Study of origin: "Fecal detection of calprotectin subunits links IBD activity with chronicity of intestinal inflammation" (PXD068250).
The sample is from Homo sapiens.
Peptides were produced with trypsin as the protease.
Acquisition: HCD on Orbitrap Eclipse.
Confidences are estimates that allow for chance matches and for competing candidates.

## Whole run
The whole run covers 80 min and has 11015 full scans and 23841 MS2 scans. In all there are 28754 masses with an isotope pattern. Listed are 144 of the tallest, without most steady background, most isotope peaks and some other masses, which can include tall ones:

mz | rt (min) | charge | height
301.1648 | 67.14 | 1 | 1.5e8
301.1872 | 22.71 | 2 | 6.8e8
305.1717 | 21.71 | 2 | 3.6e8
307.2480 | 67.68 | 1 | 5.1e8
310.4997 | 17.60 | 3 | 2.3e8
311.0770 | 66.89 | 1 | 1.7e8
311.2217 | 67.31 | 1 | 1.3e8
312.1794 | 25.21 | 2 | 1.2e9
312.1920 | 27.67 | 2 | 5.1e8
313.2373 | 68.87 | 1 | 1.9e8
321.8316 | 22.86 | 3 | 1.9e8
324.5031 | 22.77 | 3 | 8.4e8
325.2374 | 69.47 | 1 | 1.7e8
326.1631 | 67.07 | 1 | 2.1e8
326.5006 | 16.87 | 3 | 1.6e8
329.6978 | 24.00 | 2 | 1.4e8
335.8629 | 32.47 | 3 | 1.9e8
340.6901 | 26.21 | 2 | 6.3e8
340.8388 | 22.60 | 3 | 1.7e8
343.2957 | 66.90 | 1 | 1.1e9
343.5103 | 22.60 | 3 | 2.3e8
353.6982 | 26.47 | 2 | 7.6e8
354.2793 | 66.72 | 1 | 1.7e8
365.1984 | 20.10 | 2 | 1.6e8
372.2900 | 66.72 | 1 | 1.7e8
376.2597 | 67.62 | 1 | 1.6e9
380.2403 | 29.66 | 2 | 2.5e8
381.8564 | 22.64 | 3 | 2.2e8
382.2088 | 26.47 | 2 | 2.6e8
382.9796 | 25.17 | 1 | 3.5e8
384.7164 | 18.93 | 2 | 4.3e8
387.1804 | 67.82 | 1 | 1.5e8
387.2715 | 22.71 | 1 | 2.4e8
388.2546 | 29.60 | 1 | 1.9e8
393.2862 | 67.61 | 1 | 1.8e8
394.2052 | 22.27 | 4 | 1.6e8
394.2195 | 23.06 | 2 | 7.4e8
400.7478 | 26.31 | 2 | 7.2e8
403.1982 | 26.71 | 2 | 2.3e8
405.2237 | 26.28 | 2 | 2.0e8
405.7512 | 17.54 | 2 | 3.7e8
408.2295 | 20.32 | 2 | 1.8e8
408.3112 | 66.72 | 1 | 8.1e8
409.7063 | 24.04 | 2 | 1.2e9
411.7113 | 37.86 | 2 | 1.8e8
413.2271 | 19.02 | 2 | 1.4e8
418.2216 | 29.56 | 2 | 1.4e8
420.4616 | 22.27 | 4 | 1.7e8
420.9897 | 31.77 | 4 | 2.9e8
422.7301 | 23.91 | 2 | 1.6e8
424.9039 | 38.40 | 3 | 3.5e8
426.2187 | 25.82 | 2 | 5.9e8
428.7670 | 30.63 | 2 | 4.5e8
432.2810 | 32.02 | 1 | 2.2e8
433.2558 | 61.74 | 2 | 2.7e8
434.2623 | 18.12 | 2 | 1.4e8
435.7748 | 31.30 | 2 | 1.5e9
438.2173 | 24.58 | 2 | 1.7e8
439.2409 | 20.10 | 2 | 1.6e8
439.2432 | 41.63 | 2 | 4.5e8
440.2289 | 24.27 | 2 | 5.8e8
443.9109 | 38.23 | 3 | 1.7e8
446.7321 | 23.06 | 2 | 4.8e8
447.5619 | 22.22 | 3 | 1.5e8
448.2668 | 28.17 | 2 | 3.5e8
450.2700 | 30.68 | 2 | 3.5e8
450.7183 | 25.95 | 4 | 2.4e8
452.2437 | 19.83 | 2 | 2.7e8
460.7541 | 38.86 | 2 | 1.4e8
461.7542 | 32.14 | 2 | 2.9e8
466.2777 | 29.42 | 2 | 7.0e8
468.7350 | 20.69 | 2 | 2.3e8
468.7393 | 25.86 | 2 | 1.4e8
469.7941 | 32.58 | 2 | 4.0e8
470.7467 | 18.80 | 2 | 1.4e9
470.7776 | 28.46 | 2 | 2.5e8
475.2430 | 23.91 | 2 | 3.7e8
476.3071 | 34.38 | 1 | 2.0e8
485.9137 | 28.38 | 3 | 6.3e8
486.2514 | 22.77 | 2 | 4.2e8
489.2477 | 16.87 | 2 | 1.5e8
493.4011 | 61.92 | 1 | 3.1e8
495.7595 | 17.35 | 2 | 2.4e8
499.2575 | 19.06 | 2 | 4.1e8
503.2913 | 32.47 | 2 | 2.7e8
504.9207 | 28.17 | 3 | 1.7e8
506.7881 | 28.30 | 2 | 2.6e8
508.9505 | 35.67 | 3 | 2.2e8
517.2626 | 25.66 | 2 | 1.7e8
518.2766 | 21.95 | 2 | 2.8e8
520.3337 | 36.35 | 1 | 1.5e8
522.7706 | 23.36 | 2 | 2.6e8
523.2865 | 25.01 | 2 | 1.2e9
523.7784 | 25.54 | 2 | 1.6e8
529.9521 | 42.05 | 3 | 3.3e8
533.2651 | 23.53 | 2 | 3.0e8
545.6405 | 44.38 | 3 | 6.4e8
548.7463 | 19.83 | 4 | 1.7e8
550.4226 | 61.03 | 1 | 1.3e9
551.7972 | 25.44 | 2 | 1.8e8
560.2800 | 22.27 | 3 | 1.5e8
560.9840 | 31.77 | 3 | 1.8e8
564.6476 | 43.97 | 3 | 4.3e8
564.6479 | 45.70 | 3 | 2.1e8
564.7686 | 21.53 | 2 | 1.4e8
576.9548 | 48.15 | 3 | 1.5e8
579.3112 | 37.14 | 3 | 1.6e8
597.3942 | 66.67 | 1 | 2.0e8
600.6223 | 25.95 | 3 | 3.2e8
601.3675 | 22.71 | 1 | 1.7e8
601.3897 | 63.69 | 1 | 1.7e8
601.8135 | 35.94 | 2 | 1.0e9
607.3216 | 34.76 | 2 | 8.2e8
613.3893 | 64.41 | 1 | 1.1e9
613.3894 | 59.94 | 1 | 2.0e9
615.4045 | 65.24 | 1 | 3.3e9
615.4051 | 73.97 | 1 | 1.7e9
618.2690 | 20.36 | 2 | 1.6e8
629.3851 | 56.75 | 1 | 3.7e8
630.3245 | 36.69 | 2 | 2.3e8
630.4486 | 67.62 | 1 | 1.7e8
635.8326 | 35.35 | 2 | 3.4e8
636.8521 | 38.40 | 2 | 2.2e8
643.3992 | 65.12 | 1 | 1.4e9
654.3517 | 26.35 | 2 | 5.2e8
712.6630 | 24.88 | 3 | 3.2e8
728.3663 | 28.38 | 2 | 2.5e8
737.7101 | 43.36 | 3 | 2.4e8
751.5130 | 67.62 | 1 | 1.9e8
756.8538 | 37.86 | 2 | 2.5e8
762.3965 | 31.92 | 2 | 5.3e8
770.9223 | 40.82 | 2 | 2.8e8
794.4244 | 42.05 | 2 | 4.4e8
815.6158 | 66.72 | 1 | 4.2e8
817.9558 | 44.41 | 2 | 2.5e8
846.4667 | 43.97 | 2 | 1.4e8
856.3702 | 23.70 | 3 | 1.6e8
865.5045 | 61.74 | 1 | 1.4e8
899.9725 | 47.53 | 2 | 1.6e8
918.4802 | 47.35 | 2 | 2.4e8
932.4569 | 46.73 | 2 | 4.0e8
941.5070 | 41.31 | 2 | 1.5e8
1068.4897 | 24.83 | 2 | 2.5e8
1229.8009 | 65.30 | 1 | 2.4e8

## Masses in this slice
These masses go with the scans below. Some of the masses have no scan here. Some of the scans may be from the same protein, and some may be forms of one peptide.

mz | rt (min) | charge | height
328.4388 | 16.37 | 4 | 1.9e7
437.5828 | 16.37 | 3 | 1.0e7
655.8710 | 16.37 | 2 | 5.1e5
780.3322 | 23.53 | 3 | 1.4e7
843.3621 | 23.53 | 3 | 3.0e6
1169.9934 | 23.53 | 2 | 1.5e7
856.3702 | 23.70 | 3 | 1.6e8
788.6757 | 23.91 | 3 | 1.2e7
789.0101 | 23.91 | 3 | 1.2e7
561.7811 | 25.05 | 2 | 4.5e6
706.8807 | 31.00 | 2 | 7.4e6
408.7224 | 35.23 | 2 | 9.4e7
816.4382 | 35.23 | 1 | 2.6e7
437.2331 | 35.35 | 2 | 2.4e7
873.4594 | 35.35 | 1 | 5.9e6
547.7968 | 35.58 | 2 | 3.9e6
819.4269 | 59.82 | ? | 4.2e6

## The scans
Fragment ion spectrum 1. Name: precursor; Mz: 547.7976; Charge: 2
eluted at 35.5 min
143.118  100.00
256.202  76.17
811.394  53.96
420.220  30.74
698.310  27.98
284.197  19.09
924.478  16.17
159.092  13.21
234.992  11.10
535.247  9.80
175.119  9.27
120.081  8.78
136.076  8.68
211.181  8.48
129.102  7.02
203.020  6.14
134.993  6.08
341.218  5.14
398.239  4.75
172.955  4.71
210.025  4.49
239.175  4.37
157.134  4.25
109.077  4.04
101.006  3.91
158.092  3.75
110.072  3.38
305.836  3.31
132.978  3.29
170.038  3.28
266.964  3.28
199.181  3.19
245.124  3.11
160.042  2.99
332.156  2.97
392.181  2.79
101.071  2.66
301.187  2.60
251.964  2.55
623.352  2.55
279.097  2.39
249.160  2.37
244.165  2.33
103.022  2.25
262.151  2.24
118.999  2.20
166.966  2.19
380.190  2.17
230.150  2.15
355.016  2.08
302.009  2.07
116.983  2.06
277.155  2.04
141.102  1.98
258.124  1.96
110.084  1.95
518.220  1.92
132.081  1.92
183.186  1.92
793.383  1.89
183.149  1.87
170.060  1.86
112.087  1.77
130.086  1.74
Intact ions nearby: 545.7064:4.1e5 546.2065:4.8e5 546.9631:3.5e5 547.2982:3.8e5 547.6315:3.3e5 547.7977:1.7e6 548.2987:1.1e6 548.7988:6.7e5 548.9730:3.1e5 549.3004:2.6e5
Ions assigned:
mz,ion
175.119,y1
262.151,y2
420.220,y4
535.247,y5
698.310,y6
811.394,y7
924.478,y8
284.197,b2
158.092,y1-NH3
245.124,y2-NH3
332.156,y3-NH3
518.220,y5-NH3
793.383,y7-H2O
143.118,a1
256.202,a2
249.160,int(IY-CO)
277.155,int(IY)
279.097,int(YD)
392.181,int(IYD)
112.087,imm R-NH3
136.076,imm Y
Candidates, best first:
#1 [+57.0215]-LLIYDASSR, very likely

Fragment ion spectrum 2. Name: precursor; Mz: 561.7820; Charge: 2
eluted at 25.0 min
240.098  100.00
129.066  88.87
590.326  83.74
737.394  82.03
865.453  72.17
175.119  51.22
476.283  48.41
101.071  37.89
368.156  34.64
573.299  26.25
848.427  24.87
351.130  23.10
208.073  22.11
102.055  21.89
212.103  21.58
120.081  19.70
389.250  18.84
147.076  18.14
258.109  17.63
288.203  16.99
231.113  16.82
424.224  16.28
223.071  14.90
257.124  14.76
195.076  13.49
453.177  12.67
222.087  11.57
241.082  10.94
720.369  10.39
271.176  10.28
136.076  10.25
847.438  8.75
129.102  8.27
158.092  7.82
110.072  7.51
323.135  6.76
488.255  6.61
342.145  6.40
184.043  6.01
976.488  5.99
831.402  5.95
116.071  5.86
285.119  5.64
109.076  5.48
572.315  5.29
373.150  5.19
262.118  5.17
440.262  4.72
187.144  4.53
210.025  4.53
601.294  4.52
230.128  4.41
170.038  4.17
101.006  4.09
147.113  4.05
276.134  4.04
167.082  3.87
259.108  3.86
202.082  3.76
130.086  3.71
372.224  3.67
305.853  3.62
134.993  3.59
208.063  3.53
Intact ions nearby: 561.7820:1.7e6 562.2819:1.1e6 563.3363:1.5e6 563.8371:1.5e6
Ions assigned:
mz,ion
175.119,y1
288.203,y2
389.250,y3
476.283,y4
590.326,y5
737.394,y6
865.453,y7
258.109,b2
158.092,y1-NH3
271.176,y2-NH3
372.224,y3-NH3
230.128,y4-NH3++
572.315,y5-H2O
573.299,y5-NH3
720.369,y6-NH3
847.438,y7-H2O
848.427,y7-NH3
424.224,y7-H2O++
976.488,y8-NH3
488.255,y8-H2O++
240.098,b2-H2O
241.082,b2-NH3
368.156,b3-H2O
102.055,a1
202.082,int(NS)
257.124,int(QQ)
262.118,int(FN)
276.134,int(QF)
101.071,imm Q
120.081,imm F
Candidates, best first:
#1 EQQFNSTIR, near certain

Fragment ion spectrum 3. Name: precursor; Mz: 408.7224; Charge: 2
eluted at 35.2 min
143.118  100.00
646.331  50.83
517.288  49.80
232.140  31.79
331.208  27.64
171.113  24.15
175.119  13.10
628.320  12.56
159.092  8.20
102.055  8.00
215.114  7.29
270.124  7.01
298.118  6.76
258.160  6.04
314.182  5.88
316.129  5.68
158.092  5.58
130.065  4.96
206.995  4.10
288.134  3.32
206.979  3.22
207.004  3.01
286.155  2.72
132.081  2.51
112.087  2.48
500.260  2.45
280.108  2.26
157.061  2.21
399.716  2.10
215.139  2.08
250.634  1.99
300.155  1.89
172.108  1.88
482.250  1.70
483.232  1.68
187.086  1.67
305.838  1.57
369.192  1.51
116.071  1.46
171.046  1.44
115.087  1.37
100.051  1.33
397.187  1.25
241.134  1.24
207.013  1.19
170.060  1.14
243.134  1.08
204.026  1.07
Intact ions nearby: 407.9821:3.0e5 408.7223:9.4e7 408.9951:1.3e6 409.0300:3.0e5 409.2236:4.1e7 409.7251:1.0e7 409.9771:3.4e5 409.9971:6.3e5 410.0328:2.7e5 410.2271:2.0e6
Ions assigned:
mz,ion
175.119,y1
232.140,y2
331.208,y3
517.288,y4
646.331,y5
171.113,b2
300.155,b3
158.092,y1-NH3
215.114,y2-NH3
314.182,y3-NH3
500.260,y4-NH3
250.634,y4-NH3++
628.320,y5-H2O
143.118,a2
399.716,precursor-H2O++
215.139,int(LE-CO)
243.134,int(LE)
258.160,int(WV-CO)
286.155,int(WV)
288.134,int(EW-CO)
298.118,int(EW-H2O)
316.129,int(EW)
102.055,imm E
112.087,imm R-NH3
159.092,imm W
Candidates, best first:
#1 GLEWVGR, near certain

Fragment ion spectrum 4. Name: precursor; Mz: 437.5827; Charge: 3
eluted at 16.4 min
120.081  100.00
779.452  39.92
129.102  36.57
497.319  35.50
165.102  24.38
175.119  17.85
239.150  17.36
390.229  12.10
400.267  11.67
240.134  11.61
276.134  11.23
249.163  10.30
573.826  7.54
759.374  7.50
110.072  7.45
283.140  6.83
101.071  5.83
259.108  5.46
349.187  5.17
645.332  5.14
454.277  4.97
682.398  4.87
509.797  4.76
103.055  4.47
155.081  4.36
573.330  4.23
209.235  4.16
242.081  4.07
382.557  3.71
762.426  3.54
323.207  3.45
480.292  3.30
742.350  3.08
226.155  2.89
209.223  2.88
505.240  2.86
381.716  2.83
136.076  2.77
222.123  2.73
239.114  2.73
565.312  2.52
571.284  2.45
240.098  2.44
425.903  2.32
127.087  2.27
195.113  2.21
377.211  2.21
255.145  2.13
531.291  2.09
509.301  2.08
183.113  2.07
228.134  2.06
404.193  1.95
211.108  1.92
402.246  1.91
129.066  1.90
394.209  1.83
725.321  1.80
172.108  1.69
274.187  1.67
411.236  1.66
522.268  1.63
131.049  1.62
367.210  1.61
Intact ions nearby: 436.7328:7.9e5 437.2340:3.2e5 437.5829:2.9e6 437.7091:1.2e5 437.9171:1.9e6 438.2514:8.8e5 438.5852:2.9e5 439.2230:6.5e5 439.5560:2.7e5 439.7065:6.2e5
Ions assigned:
mz,ion
175.119,y1
400.267,y3
497.319,y4
249.163,y4++
682.398,y6
779.452,y7
390.229,y7++
454.277,y8++
276.134,b2
404.193,b3
480.292,y4-NH3
762.426,y7-NH3
381.716,y7-NH3++
509.797,y9-NH3++
573.826,y10-NH3++
259.108,b2-NH3
127.087,int(PG-CO)
155.081,int(PG)
195.113,int(PP)
226.155,int(KP)
283.140,int(PGQ)
323.207,int(PPK)
411.236,int(QKPG)
101.071,imm Q
120.081,imm F
Candidates, best first:
#1 FQQKPGQPPKR, near certain

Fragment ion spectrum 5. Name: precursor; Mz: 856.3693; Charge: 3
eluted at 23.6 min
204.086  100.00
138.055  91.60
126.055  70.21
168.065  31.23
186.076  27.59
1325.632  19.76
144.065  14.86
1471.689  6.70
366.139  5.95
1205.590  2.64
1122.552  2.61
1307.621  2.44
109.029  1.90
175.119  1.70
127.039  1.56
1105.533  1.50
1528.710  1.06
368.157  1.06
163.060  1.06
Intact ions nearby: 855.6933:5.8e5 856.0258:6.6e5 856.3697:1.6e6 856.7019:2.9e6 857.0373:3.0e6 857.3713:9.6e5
Ions assigned: nothing assigned
Candidates, best first: no confident match

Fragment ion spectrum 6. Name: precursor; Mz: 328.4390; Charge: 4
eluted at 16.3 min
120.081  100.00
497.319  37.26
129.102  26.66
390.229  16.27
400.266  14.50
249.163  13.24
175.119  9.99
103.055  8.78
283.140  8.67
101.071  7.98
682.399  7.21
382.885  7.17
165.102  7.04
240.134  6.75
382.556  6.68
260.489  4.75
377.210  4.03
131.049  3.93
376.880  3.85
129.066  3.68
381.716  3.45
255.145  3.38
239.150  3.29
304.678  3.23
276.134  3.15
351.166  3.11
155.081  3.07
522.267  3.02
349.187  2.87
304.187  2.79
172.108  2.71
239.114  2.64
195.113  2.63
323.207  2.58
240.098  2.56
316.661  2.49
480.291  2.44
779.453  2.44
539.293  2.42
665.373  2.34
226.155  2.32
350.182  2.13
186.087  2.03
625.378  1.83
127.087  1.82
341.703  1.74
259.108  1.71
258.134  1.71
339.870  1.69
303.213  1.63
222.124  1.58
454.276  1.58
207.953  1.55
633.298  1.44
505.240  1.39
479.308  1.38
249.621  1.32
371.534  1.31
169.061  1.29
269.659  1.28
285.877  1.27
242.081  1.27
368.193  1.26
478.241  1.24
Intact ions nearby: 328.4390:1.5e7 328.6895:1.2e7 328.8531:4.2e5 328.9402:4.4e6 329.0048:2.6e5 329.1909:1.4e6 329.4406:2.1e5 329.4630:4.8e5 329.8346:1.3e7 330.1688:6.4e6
The same neutral mass as scan 4, in a different charge state and at about the same time. The peaks in common include scan 4's y1, y3, y4, y4++, y6, y7, y7++ and y8++.
Ions assigned:
mz,ion
175.119,y1
303.213,y2
400.266,y3
497.319,y4
249.163,y4++
625.378,y5
682.399,y6
341.703,y6++
779.453,y7
390.229,y7++
260.489,y7+++
454.276,y8++
276.134,b2
479.308,y4-H2O
480.291,y4-NH3
304.678,y5-NH3++
665.373,y6-NH3
381.716,y7-NH3++
259.108,b2-NH3
258.134,b4-NH3++
127.087,int(PG-CO)
155.081,int(PG)
186.087,int(GQ)
195.113,int(PP)
226.155,int(KP)
283.140,int(PGQ)
323.207,int(PPK)
101.071,imm Q
120.081,imm F
Candidates, best first:
#1 FQQKPGQPPKR, near certain

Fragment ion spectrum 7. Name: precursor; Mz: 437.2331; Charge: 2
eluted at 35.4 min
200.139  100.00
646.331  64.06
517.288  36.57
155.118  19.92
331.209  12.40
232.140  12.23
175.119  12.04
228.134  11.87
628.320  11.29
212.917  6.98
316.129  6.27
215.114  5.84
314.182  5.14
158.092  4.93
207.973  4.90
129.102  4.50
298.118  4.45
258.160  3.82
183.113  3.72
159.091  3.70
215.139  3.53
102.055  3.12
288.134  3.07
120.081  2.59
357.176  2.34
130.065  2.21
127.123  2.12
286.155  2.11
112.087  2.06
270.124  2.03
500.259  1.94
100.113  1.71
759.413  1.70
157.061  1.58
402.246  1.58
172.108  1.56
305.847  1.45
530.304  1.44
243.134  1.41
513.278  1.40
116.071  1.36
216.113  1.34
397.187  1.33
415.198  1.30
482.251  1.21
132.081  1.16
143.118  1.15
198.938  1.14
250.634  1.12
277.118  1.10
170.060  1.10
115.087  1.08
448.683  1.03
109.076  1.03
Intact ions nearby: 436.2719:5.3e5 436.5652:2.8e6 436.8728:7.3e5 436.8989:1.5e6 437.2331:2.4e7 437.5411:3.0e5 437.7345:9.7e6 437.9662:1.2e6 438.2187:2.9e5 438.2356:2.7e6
Relative to scan 3, this peptide measures about 57.02 Da heavier. The peaks in common include that scan's y1, y2, y3, y4 and y5. Moved by the same mass: scan 3's b2 to 228.134, b3 to 357.176.
Ions assigned:
mz,ion
175.119,y1
232.140,y2
331.209,y3
517.288,y4
646.331,y5
759.413,y6
228.134,b2
357.176,b3
158.092,y1-NH3
215.114,y2-NH3
314.182,y3-NH3
500.259,y4-NH3
250.634,y4-NH3++
628.320,y5-H2O
200.139,a2
215.139,int(LE-CO)
243.134,int(LE)
258.160,int(WV-CO)
286.155,int(WV)
288.134,int(EW-CO)
298.118,int(EW-H2O)
316.129,int(EW)
397.187,int(EWV-H2O)
415.198,int(EWV)
102.055,imm E
112.087,imm R-NH3
159.091,imm W
Candidates, best first:
#1 [+57.0215]-GLEWVGR, very likely

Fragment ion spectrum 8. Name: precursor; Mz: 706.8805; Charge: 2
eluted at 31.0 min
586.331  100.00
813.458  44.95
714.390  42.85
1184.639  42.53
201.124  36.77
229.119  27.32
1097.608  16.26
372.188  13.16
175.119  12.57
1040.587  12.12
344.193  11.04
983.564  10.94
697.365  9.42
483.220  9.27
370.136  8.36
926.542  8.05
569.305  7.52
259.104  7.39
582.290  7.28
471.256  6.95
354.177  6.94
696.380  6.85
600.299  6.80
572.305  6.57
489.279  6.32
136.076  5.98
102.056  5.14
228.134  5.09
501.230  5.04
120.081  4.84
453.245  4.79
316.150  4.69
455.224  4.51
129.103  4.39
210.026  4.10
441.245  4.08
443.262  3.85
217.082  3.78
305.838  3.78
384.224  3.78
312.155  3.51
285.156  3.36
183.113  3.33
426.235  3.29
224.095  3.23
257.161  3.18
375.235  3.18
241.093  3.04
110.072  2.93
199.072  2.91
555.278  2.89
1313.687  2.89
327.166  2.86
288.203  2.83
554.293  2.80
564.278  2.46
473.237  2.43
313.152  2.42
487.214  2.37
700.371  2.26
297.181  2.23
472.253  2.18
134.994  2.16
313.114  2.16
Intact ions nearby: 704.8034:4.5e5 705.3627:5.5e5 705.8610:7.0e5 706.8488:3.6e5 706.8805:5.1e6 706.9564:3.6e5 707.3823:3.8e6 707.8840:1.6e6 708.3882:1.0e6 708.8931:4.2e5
Ions assigned:
mz,ion
175.119,y1
288.203,y2
375.235,y3
489.279,y5
586.331,y6
714.390,y7
813.458,y8
926.542,y9
983.564,y10
1040.587,y11
1097.608,y12
1184.639,y13
1313.687,y14
229.119,b2
316.150,b3
487.214,b6
600.299,b7
472.253,y5-NH3
569.305,y6-NH3
696.380,y7-H2O
697.365,y7-NH3
582.290,b7-H2O
201.124,a2
572.305,a7
199.072,int(ES-H2O)
217.082,int(ES)
228.134,int(VQ)
259.104,int(SGGG)
285.156,int(GGGL)
102.056,imm E
Candidates, best first:
#1 VESGGGLVQPGGSLR, near certain

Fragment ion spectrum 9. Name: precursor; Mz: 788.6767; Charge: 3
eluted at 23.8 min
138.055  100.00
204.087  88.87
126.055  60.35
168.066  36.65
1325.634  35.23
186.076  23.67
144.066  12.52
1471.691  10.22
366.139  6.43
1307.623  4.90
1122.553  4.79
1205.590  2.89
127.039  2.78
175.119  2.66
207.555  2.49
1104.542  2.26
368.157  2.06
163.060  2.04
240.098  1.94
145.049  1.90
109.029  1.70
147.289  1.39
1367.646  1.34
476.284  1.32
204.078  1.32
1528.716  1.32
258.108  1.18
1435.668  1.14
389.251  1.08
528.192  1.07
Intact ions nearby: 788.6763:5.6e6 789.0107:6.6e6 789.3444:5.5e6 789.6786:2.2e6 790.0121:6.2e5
Ions assigned:
mz,ion
175.119,y1
389.251,y3
476.284,y4
258.108,b2
240.098,b2-H2O
368.157,b3-H2O
138.055,HexNAc fragment
144.066,HexNAc fragment
168.066,HexNAc-2H2O
186.076,HexNAc-H2O
204.087,HexNAc
366.139,HexHexNAc
528.192,Hex2HexNAc
1122.553,Y0
1325.634,Y1
1471.691,Y1+Fuc
1528.716,Y2
Candidates, best first:
#1 EQQFN[+1241.4545]STIR, very likely

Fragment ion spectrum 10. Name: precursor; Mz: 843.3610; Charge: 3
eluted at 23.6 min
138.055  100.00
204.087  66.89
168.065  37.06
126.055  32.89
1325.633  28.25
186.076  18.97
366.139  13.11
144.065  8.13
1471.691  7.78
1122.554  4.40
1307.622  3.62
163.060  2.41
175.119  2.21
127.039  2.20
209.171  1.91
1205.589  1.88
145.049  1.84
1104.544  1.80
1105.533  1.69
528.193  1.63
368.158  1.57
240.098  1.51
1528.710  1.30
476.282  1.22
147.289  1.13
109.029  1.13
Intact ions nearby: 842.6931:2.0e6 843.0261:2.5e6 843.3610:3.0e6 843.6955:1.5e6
Ions assigned:
mz,ion
175.119,y1
476.282,y4
240.098,b2-H2O
368.158,b3-H2O
138.055,HexNAc fragment
144.065,HexNAc fragment
168.065,HexNAc-2H2O
186.076,HexNAc-H2O
204.087,HexNAc
366.139,HexHexNAc
528.193,Hex2HexNAc
1122.554,Y0
1325.633,Y1
1471.691,Y1+Fuc
1528.710,Y2
Candidates, best first:
#1 EQQFN[+1403.5073]STIR at M+2, very likely

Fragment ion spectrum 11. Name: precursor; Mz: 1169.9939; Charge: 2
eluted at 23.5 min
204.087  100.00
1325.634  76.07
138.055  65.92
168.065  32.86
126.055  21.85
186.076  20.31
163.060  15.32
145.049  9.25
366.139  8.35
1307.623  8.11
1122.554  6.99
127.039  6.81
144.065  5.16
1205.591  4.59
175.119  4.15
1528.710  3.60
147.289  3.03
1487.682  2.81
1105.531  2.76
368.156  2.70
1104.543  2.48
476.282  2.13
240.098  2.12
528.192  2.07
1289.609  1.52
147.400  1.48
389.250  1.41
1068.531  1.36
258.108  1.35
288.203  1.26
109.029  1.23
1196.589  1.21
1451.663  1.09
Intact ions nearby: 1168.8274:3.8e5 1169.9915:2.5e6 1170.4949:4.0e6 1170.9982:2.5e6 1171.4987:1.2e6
Ions assigned:
mz,ion
175.119,y1
288.203,y2
389.250,y3
476.282,y4
258.108,b2
240.098,b2-H2O
368.156,b3-H2O
138.055,HexNAc fragment
144.065,HexNAc fragment
168.065,HexNAc-2H2O
186.076,HexNAc-H2O
204.087,HexNAc
366.139,HexHexNAc
528.192,Hex2HexNAc
1122.554,Y0
1325.634,Y1
1528.710,Y2
Candidates, best first:
#1 EQQFN[+1216.4229]STIR, very likely

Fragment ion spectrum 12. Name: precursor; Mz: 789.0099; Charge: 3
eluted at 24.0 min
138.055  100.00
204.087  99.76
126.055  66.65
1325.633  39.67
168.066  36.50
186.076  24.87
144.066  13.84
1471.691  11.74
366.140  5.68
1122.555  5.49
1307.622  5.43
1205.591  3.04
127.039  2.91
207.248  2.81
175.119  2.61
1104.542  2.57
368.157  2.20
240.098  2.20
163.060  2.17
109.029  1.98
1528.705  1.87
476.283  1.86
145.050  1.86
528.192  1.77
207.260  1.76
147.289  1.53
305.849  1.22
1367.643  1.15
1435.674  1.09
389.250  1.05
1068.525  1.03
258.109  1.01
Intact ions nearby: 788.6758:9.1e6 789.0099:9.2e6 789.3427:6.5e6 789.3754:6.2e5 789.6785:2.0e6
Ions assigned:
mz,ion
175.119,y1
389.250,y3
476.283,y4
258.109,b2
240.098,b2-H2O
368.157,b3-H2O
138.055,HexNAc fragment
144.066,HexNAc fragment
168.066,HexNAc-2H2O
186.076,HexNAc-H2O
204.087,HexNAc
366.140,HexHexNAc
528.192,Hex2HexNAc
1122.555,Y0
1325.633,Y1
1471.691,Y1+Fuc
1528.705,Y2
Candidates, best first:
#1 EQQFN[+1241.4545]STIR at M+1, very likely

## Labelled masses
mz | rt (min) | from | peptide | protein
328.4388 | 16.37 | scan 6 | FQQKPGQPPKR | -
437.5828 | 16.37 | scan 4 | FQQKPGQPPKR | -
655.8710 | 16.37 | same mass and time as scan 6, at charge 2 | FQQKPGQPPKR | -
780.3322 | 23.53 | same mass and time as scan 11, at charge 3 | EQQFN[+1216.4229]STIR | -
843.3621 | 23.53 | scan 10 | EQQFN[+1403.5073]STIR at M+2 | -
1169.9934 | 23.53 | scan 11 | EQQFN[+1216.4229]STIR | -
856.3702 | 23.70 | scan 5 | unlabelled | -
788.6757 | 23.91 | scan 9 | EQQFN[+1241.4545]STIR | -
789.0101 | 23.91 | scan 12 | EQQFN[+1241.4545]STIR at M+1 | -
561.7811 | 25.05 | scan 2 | EQQFNSTIR | -
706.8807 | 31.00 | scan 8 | VESGGGLVQPGGSLR | IGHV3-72 (or a close relative)
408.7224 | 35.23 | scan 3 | GLEWVGR | IGHV3-72 (or a close relative)
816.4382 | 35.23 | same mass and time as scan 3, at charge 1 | GLEWVGR | IGHV3-72 (or a close relative)
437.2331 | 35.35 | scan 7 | [+57.0215]-GLEWVGR | IGHV3-72 (or a close relative)
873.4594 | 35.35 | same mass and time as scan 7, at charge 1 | [+57.0215]-GLEWVGR | IGHV3-72 (or a close relative)
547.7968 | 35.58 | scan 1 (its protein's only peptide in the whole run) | [+57.0215]-LLIYDASSR | IGKV3D-20 (rests on one peptide)
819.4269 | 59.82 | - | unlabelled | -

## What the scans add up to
- Scans 3, 7 and 8: 2 peptides of Immunoglobulin heavy variable 3-72 (IGHV3-72, A0A0B4J1Y9). These scans cover residues 24-38 and 63-69 of its 119 residues. Each could also come from a close relative.